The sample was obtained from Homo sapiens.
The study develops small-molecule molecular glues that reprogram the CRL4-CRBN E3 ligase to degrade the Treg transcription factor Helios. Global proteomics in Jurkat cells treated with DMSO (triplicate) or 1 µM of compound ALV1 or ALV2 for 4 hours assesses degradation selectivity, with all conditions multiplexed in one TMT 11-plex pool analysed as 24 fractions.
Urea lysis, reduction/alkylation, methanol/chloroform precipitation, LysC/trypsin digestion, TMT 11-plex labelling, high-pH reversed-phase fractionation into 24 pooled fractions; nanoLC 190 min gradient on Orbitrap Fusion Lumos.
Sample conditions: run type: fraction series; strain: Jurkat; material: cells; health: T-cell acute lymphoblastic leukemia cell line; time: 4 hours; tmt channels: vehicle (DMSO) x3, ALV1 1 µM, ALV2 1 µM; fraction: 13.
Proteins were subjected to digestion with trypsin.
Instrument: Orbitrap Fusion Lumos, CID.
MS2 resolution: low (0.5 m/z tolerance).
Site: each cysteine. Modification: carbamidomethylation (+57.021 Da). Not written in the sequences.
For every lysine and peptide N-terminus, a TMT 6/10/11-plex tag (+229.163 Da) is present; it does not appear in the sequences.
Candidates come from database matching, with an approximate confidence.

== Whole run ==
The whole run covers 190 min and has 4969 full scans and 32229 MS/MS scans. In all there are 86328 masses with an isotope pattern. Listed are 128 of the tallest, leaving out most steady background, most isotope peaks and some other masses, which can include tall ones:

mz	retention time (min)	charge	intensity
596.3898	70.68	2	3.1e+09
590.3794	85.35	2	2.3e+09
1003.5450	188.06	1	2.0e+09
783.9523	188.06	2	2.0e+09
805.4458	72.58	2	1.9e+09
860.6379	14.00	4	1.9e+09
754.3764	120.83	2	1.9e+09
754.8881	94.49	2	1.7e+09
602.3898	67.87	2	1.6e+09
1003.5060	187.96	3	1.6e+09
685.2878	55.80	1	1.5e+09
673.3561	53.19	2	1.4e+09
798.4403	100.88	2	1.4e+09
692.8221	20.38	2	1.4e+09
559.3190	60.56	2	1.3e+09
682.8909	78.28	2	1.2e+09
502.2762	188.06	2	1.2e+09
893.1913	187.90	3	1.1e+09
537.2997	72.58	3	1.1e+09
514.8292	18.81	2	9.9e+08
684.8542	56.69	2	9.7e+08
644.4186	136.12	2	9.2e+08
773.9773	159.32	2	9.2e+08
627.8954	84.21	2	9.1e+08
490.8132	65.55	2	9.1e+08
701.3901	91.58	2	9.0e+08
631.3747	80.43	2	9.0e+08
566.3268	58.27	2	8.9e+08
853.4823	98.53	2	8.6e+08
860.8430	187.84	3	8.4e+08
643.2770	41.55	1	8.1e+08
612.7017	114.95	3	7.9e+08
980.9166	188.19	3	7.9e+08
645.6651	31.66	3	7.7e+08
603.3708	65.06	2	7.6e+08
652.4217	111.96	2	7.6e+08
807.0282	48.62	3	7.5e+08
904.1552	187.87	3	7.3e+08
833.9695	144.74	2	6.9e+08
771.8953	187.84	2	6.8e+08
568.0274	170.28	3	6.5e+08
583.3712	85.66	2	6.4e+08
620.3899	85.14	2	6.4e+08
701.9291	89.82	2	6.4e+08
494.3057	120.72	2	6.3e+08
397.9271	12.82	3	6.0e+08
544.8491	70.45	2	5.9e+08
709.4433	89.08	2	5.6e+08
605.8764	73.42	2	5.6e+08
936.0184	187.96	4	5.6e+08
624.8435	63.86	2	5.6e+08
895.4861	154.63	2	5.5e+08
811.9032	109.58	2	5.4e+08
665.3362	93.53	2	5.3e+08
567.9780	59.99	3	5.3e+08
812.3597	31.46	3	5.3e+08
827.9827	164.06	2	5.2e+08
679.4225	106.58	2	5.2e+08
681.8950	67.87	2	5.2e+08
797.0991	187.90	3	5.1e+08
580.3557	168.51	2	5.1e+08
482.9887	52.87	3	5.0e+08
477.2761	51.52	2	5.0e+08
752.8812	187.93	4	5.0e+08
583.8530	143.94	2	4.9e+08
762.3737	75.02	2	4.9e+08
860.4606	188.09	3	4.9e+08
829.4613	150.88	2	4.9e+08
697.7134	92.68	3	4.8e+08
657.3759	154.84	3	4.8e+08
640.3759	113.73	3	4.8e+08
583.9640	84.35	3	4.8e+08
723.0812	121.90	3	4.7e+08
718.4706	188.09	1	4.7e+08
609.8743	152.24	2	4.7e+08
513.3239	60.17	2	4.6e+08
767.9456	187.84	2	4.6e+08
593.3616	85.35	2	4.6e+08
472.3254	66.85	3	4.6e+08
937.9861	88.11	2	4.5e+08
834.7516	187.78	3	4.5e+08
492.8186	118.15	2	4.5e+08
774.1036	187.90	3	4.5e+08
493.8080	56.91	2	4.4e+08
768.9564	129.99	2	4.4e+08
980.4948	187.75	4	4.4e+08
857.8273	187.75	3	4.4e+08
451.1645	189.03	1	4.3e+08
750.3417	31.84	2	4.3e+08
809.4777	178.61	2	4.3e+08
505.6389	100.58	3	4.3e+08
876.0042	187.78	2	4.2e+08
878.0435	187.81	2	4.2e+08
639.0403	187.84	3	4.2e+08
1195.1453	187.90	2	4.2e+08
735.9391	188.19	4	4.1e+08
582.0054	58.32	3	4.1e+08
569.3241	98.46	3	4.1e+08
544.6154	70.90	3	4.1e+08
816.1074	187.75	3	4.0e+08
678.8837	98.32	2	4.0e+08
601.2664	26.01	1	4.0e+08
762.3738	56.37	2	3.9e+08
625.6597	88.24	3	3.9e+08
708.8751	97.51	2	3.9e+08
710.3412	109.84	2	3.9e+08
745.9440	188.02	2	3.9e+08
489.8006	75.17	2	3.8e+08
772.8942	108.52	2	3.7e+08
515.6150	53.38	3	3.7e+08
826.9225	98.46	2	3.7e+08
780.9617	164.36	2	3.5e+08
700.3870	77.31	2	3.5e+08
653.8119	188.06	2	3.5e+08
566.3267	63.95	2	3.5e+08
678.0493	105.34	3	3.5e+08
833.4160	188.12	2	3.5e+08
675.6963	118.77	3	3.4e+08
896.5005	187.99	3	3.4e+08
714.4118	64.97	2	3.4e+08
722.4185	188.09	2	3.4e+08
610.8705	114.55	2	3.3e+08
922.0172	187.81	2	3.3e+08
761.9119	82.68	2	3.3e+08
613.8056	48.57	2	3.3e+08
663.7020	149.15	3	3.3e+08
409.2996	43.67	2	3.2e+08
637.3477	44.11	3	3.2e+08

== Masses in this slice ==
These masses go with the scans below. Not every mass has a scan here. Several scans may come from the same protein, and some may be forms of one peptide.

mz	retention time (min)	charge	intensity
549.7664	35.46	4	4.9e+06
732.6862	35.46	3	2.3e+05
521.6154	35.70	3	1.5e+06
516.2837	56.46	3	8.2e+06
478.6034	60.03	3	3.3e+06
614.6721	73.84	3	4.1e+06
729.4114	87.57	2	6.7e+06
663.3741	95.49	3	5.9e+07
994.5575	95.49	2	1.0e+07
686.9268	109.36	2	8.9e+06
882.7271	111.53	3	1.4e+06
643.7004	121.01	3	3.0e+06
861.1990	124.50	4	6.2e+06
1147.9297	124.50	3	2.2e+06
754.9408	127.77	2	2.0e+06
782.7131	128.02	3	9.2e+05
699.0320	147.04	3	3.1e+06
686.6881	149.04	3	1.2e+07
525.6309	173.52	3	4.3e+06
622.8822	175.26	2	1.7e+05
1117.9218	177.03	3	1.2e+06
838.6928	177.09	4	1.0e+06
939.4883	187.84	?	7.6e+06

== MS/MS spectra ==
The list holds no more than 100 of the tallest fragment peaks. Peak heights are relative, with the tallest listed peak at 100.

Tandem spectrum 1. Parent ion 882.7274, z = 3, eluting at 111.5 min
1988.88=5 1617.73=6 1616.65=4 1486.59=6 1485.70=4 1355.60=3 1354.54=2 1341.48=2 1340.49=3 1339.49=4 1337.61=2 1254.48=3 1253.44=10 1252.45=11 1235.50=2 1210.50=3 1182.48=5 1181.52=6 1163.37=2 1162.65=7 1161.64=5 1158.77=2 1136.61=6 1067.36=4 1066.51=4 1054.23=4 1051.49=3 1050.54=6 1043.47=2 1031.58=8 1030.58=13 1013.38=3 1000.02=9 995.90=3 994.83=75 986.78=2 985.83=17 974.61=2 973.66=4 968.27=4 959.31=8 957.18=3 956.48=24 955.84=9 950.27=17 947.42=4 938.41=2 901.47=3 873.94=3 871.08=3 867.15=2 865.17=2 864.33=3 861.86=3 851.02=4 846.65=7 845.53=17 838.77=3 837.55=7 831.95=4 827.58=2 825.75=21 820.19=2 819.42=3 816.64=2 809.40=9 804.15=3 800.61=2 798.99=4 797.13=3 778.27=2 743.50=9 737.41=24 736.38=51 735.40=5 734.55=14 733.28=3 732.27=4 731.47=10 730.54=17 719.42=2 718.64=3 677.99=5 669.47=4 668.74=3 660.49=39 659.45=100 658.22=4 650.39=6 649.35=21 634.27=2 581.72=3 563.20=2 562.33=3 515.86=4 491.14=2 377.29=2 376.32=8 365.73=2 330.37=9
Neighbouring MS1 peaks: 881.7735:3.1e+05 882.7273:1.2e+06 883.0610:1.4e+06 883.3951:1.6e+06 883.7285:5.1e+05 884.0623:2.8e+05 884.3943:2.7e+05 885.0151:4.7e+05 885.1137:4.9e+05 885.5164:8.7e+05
Possible identities:
1. TCSASPGCCGSMMGQDAPWK, 0.99
Source protein: Inositol-tetrakisphosphate 1-kinase (ITPK1, Q13572)
Assigned peaks: y(3) = 659.45; b(17)++ = 994.83; b(5) = 736.38; y(3) isotope = 660.49; b(5) isotope = 737.41; b(4) = 649.35; b(16)-H2O++ or b(16)-NH3++ = 950.27; b(17)-H2O++ or b(17)-NH3++ = 985.83; y(4) = 730.54; y(5) = 845.53; b(12)-H2O++ = 734.55; y(7) = 1030.58; y(4) isotope = 731.47; b(12)++ = 743.50; y(15)++ = 955.84; y(3)++ = 330.37; b(16)++ = 959.31; y(1) = 376.32; y(7) isotope = 1031.58; b(14)++ = 837.55; y(5) isotope = 846.65; b(4) isotope = 650.39; b(8) = 1050.54; b(11)++ = 677.99; y(8) = 1161.64; y(7)++ = 515.86; b(12) = 1485.70; b(13) = 1616.65; y(12)++ = 798.99; y(6) = 973.66; b(15)++ = 901.47; y(2) = 562.33; b(9) = 1210.50; b(8) isotope = 1051.49; y(1) isotope = 377.29; b(11) = 1354.54; y(4)++ = 365.73; y(6) isotope = 974.61; b(2) = 491.14; b(10)++ = 634.27

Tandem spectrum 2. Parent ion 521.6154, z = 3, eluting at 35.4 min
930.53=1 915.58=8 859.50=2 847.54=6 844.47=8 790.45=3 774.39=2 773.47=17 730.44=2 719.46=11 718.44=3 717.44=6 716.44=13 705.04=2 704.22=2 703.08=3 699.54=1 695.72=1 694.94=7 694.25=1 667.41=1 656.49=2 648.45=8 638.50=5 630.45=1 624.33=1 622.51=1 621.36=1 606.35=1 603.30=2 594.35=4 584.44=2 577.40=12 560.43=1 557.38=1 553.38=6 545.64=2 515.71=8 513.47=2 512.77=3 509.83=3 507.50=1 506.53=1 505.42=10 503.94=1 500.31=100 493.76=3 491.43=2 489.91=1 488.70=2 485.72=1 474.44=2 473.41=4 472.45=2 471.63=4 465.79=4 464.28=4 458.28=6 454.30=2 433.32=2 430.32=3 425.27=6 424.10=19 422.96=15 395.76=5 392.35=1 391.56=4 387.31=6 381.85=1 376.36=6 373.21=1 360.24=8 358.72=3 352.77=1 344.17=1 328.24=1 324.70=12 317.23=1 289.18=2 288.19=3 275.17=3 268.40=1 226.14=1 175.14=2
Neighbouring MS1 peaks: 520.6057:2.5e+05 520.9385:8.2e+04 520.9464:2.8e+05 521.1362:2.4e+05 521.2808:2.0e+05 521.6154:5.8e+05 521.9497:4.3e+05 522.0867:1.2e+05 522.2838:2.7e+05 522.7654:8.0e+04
Possible identities:
1. SM(ox)IAAAGYQHIR, 0.99
Source protein: Target of rapamycin complex subunit LST8 (MLST8, Q9BVC4)
Assigned peaks: b(7)++ = 424.10; y(6) = 773.47; y(7)++ = 422.96; y(5) = 716.44; b(4)++ = 324.70; b(3) = 577.40; b(5) = 719.46; prec-H2O+++ = 515.71; b(5)++ = 360.24; b(4) = 648.45; y(8) = 915.58; y(7) = 844.47; b(11)++ = 694.94; y(4) = 553.38; y(8)++ = 458.28; y(5) isotope = 717.44; b(7) = 847.54; b(6)++ = 395.76; b(10)++ = 638.50; b(2) = 464.28; b(6) = 790.45; y(5)++ = 358.72; y(9)++ = 493.76; y(2) = 288.19; y(6) isotope = 774.39

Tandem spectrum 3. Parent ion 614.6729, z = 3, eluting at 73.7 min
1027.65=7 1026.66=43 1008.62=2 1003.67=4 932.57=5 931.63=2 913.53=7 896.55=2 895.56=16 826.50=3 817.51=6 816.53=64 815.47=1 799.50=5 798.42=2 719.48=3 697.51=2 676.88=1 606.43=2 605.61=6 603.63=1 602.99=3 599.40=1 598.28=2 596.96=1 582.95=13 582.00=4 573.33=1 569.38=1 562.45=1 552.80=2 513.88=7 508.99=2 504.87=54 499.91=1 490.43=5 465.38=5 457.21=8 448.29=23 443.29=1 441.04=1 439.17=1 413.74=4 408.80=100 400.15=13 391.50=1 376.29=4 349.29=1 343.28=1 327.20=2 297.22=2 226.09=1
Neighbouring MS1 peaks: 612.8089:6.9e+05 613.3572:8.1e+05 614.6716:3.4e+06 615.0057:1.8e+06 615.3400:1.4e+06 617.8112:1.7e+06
Possible identities:
1. LPEQESLPNDNK, 0.99
Source protein: Kinesin-like protein KIF18A (KIF18A, Q8NI77)
Assigned peaks: y(5)++ = 408.80; y(5) = 816.53; b(7)-H2O++ = 504.87; b(7) = 1026.66; b(6)-H2O++ = 448.29; b(6)-H2O = 895.56; b(6)++ = 457.21; b(7)++ = 513.88; b(6) = 913.53; b(7) isotope = 1027.65; y(5) isotope = 817.51; y(2) = 490.43; y(5)-NH3 = 799.50; y(6)++ = 465.38; y(1) = 376.29; b(5) = 826.50; y(4) = 719.48; y(7)++ = 508.99

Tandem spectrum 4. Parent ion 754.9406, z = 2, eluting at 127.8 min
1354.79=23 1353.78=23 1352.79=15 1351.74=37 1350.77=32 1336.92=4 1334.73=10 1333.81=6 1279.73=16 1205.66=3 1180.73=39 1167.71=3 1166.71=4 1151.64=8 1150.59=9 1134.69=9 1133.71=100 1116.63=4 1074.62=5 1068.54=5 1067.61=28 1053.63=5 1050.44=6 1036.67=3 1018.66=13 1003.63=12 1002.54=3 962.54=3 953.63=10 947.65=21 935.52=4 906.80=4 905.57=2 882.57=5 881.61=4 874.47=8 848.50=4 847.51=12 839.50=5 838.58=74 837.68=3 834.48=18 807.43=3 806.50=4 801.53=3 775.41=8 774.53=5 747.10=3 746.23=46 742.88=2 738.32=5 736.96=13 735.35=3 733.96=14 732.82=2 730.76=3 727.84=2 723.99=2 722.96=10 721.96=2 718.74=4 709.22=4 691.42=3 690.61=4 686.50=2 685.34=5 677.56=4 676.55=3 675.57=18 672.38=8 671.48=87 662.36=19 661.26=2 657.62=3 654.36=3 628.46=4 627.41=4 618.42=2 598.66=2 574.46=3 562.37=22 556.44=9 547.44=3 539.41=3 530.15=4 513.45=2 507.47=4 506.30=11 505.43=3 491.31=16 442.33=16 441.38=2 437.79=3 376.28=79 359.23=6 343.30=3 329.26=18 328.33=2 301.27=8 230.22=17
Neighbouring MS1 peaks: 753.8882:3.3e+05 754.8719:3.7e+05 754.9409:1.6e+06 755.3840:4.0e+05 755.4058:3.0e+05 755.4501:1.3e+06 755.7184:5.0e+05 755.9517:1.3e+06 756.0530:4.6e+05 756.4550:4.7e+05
Possible identities:
1. VLNDYLADK, 0.99
Source protein: Elongation factor 1-beta (EEF1B2, P24534)
Assigned peaks: b(8) = 1133.71; b(4) = 671.48; y(1) = 376.28; y(5) = 838.58; prec-H2O++ = 746.23; y(8) = 1180.73; y(7) = 1067.61; y(3) = 562.37; b(6) = 947.65; y(4) = 675.57; b(5) = 834.48; b(1) = 329.26; b(2) = 442.33; y(2) = 491.31; b(7) = 1018.66; y(6) = 953.63; b(3) = 556.44; b(8) isotope = 1134.69; a(1) = 301.27; b(4) isotope = 672.38; y(7) isotope = 1068.54; y(5) isotope = 839.50; b(8)-NH3 = 1116.63; a(5) = 806.50; y(6)-H2O = 935.52; y(4) isotope = 676.55; b(3)-NH3 = 539.41; b(4)-NH3 = 654.36

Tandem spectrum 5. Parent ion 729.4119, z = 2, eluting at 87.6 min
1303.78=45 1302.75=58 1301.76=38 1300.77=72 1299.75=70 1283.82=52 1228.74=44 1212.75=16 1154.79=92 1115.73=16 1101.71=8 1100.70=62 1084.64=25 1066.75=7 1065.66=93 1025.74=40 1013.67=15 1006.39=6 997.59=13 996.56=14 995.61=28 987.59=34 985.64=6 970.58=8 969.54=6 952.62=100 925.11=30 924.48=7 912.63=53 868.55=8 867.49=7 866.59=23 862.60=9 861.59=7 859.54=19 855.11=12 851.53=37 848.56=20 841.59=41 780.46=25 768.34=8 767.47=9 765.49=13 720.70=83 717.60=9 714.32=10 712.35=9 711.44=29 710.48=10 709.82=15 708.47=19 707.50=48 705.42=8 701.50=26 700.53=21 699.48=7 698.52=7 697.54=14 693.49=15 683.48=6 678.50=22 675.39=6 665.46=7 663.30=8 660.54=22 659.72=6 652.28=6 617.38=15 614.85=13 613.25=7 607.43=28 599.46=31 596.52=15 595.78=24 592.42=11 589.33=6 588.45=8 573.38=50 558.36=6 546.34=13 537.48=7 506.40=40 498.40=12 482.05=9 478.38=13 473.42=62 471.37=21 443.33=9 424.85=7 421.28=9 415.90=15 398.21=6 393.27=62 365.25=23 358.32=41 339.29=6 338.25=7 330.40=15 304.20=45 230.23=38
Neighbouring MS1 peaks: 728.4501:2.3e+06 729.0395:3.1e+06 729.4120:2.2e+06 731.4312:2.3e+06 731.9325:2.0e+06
Possible identities:
1. QLQELALEER, 0.99
Source protein: Peptide chain release factor 1, mitochondrial (MTRF1, O75570)
Assigned peaks: b(8) = 1154.79; prec-H2O++ = 720.70; y(9) = 1100.70; b(6) = 912.63; b(9) = 1283.82; y(2) = 304.20; b(1) = 358.32; b(5) = 841.59; b(7) = 1025.74; y(8) = 987.59; b(3) = 599.46; b(4)-NH3 = 711.44; b(2) = 471.37; a(4) = 700.53; y(7) = 859.54; a(1) = 330.40; y(5) = 617.38; y(4) = 546.34; b(4)-H2O = 710.48; a(2) = 443.33; b(4)-NH3 isotope = 712.35; y(8)-NH3 = 970.58; y(9) isotope = 1101.71; y(8)-H2O = 969.54

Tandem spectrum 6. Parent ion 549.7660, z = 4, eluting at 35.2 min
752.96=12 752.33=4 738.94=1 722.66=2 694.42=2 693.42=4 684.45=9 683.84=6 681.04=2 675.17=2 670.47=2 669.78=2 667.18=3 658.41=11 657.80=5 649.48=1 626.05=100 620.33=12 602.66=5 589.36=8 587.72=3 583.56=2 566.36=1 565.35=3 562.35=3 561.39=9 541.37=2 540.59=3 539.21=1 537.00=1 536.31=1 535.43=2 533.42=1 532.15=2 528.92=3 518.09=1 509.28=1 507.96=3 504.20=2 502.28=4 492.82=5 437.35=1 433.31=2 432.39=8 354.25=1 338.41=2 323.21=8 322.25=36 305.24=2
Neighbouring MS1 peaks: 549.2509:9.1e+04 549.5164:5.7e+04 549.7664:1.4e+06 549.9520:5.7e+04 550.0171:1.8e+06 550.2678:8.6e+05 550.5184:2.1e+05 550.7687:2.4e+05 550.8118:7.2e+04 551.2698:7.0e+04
Possible identities:
1. SDEFRPQNYHQQDFR, 0.99
Source protein: Chromodomain-helicase-DNA-binding protein 2 (CHD2, O14647)
Assigned peaks: b(13)+++ = 626.05; y(2) = 322.25; b(3) = 561.39; b(2) = 432.39; y(5) = 693.42; b(3) isotope = 562.35; y(4) = 565.35; y(5) isotope = 694.42; b(2) isotope = 433.31

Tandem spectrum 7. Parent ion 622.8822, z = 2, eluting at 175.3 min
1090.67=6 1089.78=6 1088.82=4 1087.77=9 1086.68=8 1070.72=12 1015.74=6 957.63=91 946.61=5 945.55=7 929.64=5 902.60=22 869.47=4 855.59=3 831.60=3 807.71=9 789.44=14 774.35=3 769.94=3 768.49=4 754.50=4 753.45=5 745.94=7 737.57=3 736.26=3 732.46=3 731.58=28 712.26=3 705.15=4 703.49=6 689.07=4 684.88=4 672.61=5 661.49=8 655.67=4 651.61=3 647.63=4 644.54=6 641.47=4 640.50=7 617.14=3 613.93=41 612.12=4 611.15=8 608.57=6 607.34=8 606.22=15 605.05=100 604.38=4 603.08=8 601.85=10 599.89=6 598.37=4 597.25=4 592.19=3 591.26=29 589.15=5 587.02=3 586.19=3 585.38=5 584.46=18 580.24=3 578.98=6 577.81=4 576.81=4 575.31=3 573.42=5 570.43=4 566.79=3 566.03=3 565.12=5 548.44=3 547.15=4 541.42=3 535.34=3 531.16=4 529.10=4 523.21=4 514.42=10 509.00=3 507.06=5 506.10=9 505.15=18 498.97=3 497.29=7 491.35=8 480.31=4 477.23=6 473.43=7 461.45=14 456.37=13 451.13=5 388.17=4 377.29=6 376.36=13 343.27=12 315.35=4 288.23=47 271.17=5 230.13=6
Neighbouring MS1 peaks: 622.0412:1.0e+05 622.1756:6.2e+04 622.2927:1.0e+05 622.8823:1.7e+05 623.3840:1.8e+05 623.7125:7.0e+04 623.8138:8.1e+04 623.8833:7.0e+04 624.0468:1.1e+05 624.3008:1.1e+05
Possible identities:
1. LLQFPELR, 0.99
Source protein: E1A-binding protein p400 (EP400, Q96L91)
Assigned peaks: b(6) = 957.63; y(2) = 288.23; prec-H2O++ = 613.93; b(4) = 731.58; y(7) = 902.60; b(3) = 584.46; y(6) = 789.44; b(2) = 456.37; b(7) = 1070.72; b(1) = 343.27; y(4) = 514.42; y(5) = 661.49; y(4)-NH3 = 497.29; b(3) isotope = 585.38; a(1) = 315.35; b(4) isotope = 732.46

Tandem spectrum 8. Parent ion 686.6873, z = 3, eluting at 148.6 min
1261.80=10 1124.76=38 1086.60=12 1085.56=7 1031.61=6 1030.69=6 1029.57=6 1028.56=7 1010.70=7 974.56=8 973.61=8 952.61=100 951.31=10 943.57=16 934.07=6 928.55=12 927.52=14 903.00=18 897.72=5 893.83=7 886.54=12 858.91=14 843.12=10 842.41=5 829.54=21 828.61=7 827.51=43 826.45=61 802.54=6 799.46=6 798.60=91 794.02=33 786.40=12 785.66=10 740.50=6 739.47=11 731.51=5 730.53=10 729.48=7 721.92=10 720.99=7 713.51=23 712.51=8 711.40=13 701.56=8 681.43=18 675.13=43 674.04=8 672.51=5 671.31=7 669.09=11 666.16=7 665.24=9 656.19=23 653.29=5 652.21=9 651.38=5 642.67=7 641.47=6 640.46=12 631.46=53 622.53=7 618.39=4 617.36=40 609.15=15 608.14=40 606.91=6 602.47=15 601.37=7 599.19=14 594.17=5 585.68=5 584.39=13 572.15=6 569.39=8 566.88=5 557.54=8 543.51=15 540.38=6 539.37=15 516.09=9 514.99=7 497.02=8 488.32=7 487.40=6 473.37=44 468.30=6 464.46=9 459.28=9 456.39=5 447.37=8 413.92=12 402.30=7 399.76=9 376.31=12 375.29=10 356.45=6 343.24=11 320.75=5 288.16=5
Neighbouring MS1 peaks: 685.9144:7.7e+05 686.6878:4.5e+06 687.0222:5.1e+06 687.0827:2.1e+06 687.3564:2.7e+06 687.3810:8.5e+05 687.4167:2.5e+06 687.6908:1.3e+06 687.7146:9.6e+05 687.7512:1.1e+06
Possible identities:
1. LPEAADFGTTSSLHFVH, 0.99
Source protein: G-rich sequence factor 1 (GRSF1, Q12849)
Assigned peaks: y(7) or b(6) = 826.45; y(4) = 539.37; y(10)++ = 543.51; y(8) = 927.52; b(5) = 711.40; b(4) = 640.46; y(7)++ or b(6)++ = 413.92; y(6) = 739.47; b(1) = 343.24; b(8)++ = 516.09; y(8)++ = 464.46; b(9)-H2O++ = 557.54; b(5) isotope = 712.51; b(3) = 569.39; b(7) = 973.61; y(3) = 402.30; y(10) = 1085.56; y(9)++ = 514.99; y(9) = 1028.56; b(8) = 1030.69; y(4) isotope = 540.38; b(4) isotope = 641.47; y(6) isotope = 740.50

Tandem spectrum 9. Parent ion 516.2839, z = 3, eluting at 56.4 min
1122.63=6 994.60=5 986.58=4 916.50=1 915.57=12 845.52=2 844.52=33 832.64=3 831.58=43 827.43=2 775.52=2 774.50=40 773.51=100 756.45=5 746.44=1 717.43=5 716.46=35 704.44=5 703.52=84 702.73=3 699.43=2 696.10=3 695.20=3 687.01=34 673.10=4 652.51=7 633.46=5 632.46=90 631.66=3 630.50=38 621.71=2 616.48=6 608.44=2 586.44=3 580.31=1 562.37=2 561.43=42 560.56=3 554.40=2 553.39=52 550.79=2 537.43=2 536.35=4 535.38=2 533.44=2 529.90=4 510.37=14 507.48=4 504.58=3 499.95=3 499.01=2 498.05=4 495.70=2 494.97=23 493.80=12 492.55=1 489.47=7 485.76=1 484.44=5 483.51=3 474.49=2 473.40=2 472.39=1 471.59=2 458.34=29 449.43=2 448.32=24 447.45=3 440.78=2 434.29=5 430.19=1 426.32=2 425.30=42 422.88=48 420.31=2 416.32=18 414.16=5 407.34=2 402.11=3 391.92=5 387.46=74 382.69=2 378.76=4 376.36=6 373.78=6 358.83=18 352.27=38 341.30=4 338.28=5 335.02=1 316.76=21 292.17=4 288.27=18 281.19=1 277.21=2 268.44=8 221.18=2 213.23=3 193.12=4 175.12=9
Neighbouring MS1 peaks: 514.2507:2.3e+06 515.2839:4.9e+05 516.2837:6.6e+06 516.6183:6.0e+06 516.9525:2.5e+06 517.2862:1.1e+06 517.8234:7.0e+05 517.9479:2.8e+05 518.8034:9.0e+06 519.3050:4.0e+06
Relative to scan 2, this peptide measures about 15.99 Da lighter. Recurring here: that scan's y(5), y(5)++, y(6), y(7), y(7)++, y(8), y(8)++ and y(9)++. Shifted by that mass, divided by the ion's charge: scan 2's b(2) to 448.32, b(3) to 561.43, b(4) to 632.46, b(4)++ to 316.76, b(5) to 703.52.
Possible identities:
1. SMIAAAGYQHIR, 0.99
Source protein: Target of rapamycin complex subunit LST8 (MLST8, Q9BVC4)
Assigned peaks: y(6) = 773.51; b(4) = 632.46; b(5) = 703.52; y(6)++ = 387.46; y(4) = 553.39; y(7)++ = 422.88; b(7) = 831.58; b(3) = 561.43; y(3) = 425.30; b(10)++ = 630.50; b(5)++ = 352.27; y(5) = 716.46; b(11)++ = 687.01; y(7) = 844.52; y(8)++ = 458.34; b(2) = 448.32; b(4)++ = 316.76; y(2) = 288.27; y(5)++ = 358.83; b(7)++ = 416.32; prec-H2O+++ = 510.37; y(9)++ = 493.80; y(8) = 915.57; y(1) = 175.12; b(9) = 1122.63; b(4) isotope = 633.46; b(5) isotope = 704.44; y(5) isotope = 717.43; b(8) = 994.60; y(4)-NH3 = 536.35; y(9) = 986.58; b(7) isotope = 832.64; y(3)++ = 213.23; b(3) isotope = 562.37; y(4) isotope = 554.40; y(3) isotope = 426.32; b(2) isotope = 449.43; y(7) isotope = 845.52; y(5)-NH3 = 699.43; y(4)-NH3 isotope = 537.43; y(8) isotope = 916.50

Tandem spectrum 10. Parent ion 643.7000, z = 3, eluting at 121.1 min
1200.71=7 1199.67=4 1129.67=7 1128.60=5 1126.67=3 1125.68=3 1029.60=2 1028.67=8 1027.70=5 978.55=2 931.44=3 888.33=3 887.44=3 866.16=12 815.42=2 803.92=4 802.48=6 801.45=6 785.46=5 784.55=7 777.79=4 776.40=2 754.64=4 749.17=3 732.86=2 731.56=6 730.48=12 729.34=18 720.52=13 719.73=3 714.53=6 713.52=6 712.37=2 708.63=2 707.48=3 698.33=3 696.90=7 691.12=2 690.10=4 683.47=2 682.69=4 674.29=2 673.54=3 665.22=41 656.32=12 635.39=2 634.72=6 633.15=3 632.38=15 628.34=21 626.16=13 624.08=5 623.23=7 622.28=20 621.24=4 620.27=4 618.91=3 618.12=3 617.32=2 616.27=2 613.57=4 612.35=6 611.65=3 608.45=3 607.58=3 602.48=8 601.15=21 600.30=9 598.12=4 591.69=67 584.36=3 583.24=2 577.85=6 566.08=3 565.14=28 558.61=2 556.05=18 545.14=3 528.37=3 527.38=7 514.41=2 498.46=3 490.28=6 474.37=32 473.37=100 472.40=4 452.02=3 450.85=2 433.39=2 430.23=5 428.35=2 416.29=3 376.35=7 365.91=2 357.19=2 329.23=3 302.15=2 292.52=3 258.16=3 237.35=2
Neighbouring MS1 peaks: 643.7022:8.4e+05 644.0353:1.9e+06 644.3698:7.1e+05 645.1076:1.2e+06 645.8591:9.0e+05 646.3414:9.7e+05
Possible identities:
1. VVVWADQTAEQPK, 0.99
Source protein: Kinesin-like protein KIF18A (KIF18A, Q8NI77)
Assigned peaks: y(2) = 473.37; b(9)-H2O++ = 591.69; b(10)++ = 665.22; y(2) isotope = 474.37; b(8)++ = 565.14; b(8)-H2O++ = 556.05; b(11)++ = 729.34; b(10)-H2O++ or b(10)-NH3++ = 656.32; y(4) = 730.48; b(3) = 527.38; b(5) = 784.55; y(1) = 376.35; y(4) isotope = 731.56; b(4) = 713.52; b(7) = 1027.70; b(9) = 1199.67; b(3) isotope = 528.37; y(3)-NH3 = 584.36; b(1) = 329.23; b(2) = 428.35

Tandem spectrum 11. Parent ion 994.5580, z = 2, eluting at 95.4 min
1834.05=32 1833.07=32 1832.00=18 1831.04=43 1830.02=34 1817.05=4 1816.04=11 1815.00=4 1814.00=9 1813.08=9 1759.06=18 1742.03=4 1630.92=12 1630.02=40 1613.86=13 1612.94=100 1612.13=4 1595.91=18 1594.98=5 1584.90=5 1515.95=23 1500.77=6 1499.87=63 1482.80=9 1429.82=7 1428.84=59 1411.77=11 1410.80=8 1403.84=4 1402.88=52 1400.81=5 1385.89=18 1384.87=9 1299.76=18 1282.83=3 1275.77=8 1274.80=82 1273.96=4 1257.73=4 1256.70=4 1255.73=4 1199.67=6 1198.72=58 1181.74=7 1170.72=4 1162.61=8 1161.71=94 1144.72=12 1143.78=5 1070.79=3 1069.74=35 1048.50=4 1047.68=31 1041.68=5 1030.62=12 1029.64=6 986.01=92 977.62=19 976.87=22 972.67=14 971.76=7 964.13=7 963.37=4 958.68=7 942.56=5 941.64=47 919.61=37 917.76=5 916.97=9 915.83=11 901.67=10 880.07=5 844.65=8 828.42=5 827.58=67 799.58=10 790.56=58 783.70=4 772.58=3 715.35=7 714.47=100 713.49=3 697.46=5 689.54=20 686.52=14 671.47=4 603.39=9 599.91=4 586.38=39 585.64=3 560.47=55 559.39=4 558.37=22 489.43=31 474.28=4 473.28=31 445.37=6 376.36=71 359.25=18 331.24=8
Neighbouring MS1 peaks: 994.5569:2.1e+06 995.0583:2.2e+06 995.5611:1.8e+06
Possible identities:
1. ENLQLNQETEAIK, 0.99
Source protein: N-acetyltaurine hydrolase (PTER, Q96BW5)
Assigned peaks: b(12) = 1612.94; b(4) = 714.47; y(8) = 1161.71; prec-H2O++ = 986.01; y(9) = 1274.80; y(1) = 376.36; b(5) = 827.58; b(11) = 1499.87; b(10) = 1428.84; y(5) = 790.56; b(8) = 1198.72; y(3) = 560.47; y(10) = 1402.88; b(6) = 941.64; y(12) = 1630.02; b(3) = 586.38; y(6) = 919.61; b(7) = 1069.74; y(2) = 489.43; b(2) = 473.28; y(7) = 1047.68; y(11) = 1515.95; a(3) = 558.37; y(4) = 689.54; b(1) = 359.25; b(9) = 1299.76; y(10)-NH3 = 1385.89; b(12)-NH3 = 1595.91; a(4) = 686.52; b(12) isotope = 1613.86; y(7)-NH3 = 1030.62; y(8)-NH3 = 1144.72; y(12) isotope = 1630.92; b(10)-NH3 = 1411.77; a(5) = 799.58; y(6)-H2O = 901.67; y(10)-H2O = 1384.87; b(11)-NH3 = 1482.80; a(1) = 331.24; y(8) isotope = 1162.61; b(10)-H2O = 1410.80; y(9) isotope = 1275.77; b(10) isotope = 1429.82; b(4) isotope = 715.35; b(8)-NH3 = 1181.74; b(11) isotope = 1500.77; y(7)-H2O = 1029.64; a(2) = 445.37; b(8) isotope = 1199.67; a(12) = 1584.90; b(4)-NH3 = 697.46; y(8)-H2O = 1143.78; a(7) = 1041.68; b(12)-H2O = 1594.98; b(6) isotope = 942.56; a(10) = 1400.81; b(5) isotope = 828.42; y(9)-NH3 = 1257.73; y(9)-H2O = 1256.70; y(10) isotope = 1403.84; y(4)-H2O = 671.47; a(8) = 1170.72; y(12)-H2O = 1612.13; y(7) isotope = 1048.50; b(2) isotope = 474.28; b(7) isotope = 1070.79; y(5)-H2O = 772.58; b(9)-NH3 = 1282.83

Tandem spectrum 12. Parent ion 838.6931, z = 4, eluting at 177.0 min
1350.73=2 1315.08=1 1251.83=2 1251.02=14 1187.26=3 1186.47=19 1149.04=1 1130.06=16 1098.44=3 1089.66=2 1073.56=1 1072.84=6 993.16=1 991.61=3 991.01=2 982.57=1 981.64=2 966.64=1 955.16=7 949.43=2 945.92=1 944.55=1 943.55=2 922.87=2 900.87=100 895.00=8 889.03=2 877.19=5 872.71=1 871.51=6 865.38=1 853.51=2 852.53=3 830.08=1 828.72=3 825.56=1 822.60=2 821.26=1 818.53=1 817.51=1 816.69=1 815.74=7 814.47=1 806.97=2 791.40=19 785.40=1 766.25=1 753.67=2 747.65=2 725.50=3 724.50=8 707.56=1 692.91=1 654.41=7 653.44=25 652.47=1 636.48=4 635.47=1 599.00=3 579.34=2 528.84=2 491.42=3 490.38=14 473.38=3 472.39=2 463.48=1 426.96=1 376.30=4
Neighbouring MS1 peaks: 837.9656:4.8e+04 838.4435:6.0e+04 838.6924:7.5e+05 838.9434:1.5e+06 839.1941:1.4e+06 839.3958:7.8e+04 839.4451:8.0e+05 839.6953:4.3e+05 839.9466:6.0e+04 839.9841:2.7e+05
Possible identities:
1. ELPGSTELTGSTNLITHYNLEQAYNK, 0.99
Source protein: Mediator of RNA polymerase II transcription subunit 19 (MED19, A0JLT2)
Assigned peaks: b(23)+++ = 900.87; y(3) = 653.44; b(20)++ = 1186.47; b(19)++ = 1130.06; y(2) = 490.38; b(21)++ = 1251.02; y(4) = 724.50; y(3) isotope = 654.41; b(14)++ = 815.74; b(18)++ = 1072.84; y(3)-NH3 = 636.48; y(1) = 376.30; y(5) = 852.53; y(4) isotope = 725.50; y(2)-NH3 = 473.38; b(9)++ = 579.34; y(6) = 981.64; b(7) = 943.55; y(5) isotope = 853.51; y(6) isotope = 982.57; b(7) isotope = 944.55

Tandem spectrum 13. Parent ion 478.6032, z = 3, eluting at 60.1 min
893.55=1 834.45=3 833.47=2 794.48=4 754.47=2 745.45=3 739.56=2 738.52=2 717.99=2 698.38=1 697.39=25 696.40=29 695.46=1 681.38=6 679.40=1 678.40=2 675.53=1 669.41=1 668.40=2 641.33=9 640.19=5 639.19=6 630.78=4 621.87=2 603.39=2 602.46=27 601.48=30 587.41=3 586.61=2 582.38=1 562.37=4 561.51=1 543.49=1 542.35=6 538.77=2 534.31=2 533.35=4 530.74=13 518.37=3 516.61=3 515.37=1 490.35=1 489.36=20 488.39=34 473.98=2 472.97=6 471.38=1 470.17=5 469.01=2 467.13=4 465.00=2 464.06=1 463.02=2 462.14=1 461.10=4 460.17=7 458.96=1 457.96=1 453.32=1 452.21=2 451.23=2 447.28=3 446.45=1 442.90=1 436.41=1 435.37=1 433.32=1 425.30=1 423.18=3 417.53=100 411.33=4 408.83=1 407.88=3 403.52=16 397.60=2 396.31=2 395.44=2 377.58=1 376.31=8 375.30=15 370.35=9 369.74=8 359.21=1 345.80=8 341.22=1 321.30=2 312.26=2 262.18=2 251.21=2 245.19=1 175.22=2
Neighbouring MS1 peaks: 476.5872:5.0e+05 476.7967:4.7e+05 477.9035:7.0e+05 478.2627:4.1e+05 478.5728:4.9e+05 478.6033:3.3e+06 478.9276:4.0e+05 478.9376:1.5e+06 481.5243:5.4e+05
Possible identities:
1. ESSYHLLISR, 0.99
Source protein: Bridge-like lipid transfer protein family member 3A (BLTP3A, Q6BDS2)
Assigned peaks: b(5)++ = 417.53; y(4) = 488.39; y(5) = 601.48; b(4) = 696.40; y(3) = 375.30; b(7)++ = 530.74; y(6)++ = 369.74; b(3) = 533.35; y(2) = 262.18; b(5) = 833.47; y(1) = 175.22; b(4)-H2O = 678.40

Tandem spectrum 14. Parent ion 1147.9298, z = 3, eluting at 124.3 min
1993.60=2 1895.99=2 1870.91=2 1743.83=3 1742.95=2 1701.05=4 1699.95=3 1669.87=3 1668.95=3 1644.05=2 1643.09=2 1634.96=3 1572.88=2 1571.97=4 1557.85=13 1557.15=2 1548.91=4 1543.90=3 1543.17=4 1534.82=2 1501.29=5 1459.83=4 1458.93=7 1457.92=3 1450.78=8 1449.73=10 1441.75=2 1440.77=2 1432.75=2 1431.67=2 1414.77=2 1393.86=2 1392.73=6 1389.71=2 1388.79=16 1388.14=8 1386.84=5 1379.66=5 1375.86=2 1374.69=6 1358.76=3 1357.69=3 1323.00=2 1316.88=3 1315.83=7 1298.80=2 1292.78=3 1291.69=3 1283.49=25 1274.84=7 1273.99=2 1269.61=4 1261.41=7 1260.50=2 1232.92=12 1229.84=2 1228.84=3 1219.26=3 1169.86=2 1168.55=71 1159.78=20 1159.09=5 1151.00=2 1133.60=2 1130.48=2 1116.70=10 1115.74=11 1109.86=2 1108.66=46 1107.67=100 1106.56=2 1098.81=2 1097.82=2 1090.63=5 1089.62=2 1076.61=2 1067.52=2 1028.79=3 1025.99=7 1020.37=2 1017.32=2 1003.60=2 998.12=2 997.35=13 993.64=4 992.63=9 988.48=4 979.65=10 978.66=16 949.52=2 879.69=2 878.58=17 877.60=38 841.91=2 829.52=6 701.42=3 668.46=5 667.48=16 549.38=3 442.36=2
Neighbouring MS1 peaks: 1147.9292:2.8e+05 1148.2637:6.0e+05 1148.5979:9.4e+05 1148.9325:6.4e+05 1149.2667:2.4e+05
Possible identities:
1. QSQQQYDPSTGPPVQNAASLHTPLPQLPGR, 0.99
Source protein: E1A-binding protein p400 (EP400, Q96L91)
Assigned peaks: b(19)++ or b(7) = 1107.67; y(23)++ = 1168.55; y(8) = 877.60; b(22)++ = 1283.49; y(8) isotope = 878.58; y(6) = 667.48; y(9) = 978.66; y(19)++ = 997.35; b(21)++ = 1232.92; y(10) = 1115.74; b(11) = 1449.73; y(9) isotope = 979.65; y(10) isotope = 1116.70; b(6) = 992.63; b(24)++ = 1388.14; b(11) isotope = 1450.78; y(12) = 1315.83; b(10) = 1392.73; b(5) = 829.52; b(10)-H2O = 1374.69; y(13) = 1386.84; y(6) isotope = 668.46; b(7)-NH3 = 1090.63; y(15) = 1571.97; b(6) isotope = 993.64; b(9) = 1291.69; y(12) isotope = 1316.88; y(16) = 1699.95; y(11) = 1228.84; y(14) = 1457.92; b(9) isotope = 1292.78; b(4) = 701.42; b(15) = 1870.91; b(10)-H2O isotope = 1375.86; b(7)-H2O = 1089.62; b(10) isotope = 1393.86; b(14) = 1742.95; y(4) = 442.36; y(15) isotope = 1572.88; y(11) isotope = 1229.84

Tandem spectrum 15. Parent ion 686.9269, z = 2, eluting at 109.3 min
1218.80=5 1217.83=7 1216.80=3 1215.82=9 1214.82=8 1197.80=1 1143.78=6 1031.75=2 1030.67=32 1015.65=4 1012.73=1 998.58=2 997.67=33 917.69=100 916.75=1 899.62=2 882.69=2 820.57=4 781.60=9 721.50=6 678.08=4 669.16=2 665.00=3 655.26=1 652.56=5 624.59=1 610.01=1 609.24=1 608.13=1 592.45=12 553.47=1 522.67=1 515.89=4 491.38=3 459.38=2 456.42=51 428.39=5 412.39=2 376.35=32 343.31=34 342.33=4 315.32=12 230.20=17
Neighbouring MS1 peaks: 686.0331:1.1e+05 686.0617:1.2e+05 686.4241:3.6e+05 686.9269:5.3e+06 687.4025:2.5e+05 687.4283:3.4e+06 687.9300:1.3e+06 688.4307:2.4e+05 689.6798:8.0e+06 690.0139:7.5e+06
Possible identities:
1. ILPVETDK, 0.99
Source protein: Chromodomain-helicase-DNA-binding protein 2 (CHD2, O14647)
Assigned peaks: y(6) = 917.69; b(2) = 456.42; b(1) = 343.31; b(7) = 997.67; y(1) = 376.35; y(7) = 1030.67; y(3) = 592.45; a(1) = 315.32; b(5) = 781.60; y(4) = 721.50; a(2) = 428.39; b(4) = 652.56; prec-H2O++ = 678.08; y(7)++ = 515.89; y(5) = 820.57; y(2) = 491.38; b(7) isotope = 998.58; y(6)-H2O = 899.62; b(6) = 882.69; y(7) isotope = 1031.75; b(3) = 553.47

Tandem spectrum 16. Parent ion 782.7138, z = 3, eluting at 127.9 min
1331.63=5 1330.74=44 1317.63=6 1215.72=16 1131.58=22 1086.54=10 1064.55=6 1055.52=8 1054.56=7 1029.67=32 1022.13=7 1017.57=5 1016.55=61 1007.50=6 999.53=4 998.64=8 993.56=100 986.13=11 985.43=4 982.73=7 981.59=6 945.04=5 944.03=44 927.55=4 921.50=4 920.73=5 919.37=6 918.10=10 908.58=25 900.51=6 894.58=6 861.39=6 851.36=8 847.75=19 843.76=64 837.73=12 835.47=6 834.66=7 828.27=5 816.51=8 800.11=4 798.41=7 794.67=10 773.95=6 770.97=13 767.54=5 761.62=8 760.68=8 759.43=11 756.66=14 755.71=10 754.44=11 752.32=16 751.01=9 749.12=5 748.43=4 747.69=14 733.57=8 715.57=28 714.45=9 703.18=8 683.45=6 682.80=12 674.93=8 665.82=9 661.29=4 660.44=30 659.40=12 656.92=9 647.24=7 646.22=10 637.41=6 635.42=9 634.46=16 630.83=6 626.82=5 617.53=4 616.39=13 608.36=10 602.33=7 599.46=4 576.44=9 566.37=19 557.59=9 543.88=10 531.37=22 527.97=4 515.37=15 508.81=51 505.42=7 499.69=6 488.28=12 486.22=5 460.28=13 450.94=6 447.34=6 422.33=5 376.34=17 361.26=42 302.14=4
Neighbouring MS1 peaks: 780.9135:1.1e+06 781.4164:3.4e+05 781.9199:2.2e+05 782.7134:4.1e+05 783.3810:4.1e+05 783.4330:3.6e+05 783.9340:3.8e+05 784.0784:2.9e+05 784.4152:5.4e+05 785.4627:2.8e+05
Possible identities:
1. VSWIQGEGEDPCVEAVGER, 0.99
Source protein: Chondroitin sulfate glucuronyltransferase (CHPF2, Q9P2E5)
Assigned peaks: b(16)++ = 993.56; b(13)++ or b(5) = 843.76; y(9) = 1016.55; y(9)++ = 508.81; b(10) = 1330.74; b(15)++ = 944.03; y(3) = 361.26; b(7) = 1029.67; y(6) = 660.44; b(4) = 715.57; b(14)++ = 908.58; y(10) = 1131.58; y(5) = 531.37; y(10)++ = 566.37; b(9) = 1215.72; y(14)++ = 752.32; y(4) or y(8)++ = 460.28; y(12)++ = 659.40; y(7) = 759.43; b(12)++ = 794.67; b(18)++ or b(8) = 1086.54; b(9)++ = 608.36; b(11)++ = 714.45; b(10)-H2O++ = 656.92; b(10)++ = 665.82; y(15)++ = 816.51; b(17)++ = 1022.13; y(12) = 1317.63; b(6) = 900.51; y(11)++ = 630.83; b(10) isotope = 1331.63; y(9) isotope = 1017.57; y(6) isotope = 661.29

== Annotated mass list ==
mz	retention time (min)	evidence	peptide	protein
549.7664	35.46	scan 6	SDEFRPQNYHQQDFR	CHD2
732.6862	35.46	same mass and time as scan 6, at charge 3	SDEFRPQNYHQQDFR	CHD2
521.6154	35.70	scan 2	SM(ox)IAAAGYQHIR	MLST8
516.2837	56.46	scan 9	SMIAAAGYQHIR	MLST8
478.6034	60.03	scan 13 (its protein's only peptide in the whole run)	ESSYHLLISR	BLTP3A (rests on one peptide)
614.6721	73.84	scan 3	LPEQESLPNDNK	KIF18A
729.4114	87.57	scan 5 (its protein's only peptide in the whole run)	QLQELALEER	MTRF1 (rests on one peptide)
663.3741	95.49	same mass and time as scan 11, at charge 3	ENLQLNQETEAIK	PTER
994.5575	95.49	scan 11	ENLQLNQETEAIK	PTER
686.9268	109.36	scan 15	ILPVETDK	CHD2
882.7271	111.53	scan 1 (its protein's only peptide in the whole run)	TCSASPGCCGSMMGQDAPWK	ITPK1 (rests on one peptide)
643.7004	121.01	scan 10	VVVWADQTAEQPK	KIF18A
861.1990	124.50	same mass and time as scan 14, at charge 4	QSQQQYDPSTGPPVQNAASLHTPLPQLPGR	EP400
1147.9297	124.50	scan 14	QSQQQYDPSTGPPVQNAASLHTPLPQLPGR	EP400
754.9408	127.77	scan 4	VLNDYLADK	EEF1B2
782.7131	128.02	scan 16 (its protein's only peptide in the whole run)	VSWIQGEGEDPCVEAVGER	CHPF2 (rests on one peptide)
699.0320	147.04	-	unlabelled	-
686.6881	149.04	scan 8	LPEAADFGTTSSLHFVH	GRSF1
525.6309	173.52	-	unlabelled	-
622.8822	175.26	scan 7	LLQFPELR	EP400
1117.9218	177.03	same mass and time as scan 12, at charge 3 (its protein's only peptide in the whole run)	ELPGSTELTGSTNLITHYNLEQAYNK	MED19 (rests on one peptide)
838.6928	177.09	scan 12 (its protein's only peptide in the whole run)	ELPGSTELTGSTNLITHYNLEQAYNK	MED19 (rests on one peptide)
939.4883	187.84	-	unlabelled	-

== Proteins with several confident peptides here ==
- Scans 3 and 10: 2 peptides of Kinesin-like protein KIF18A (KIF18A, Q8NI77). These scans cover residues 613-625 and 783-794 of its 898 residues.
- Scans 6 and 15: 2 peptides of Chromodomain-helicase-DNA-binding protein 2 (CHD2, O14647). These scans cover residues 1296-1303 and 1728-1742 of its 1828 residues.
- Scans 7 and 14: 2 peptides of E1A-binding protein p400 (EP400, Q96L91). These scans cover residues 567-596 and 1884-1891 of its 3159 residues.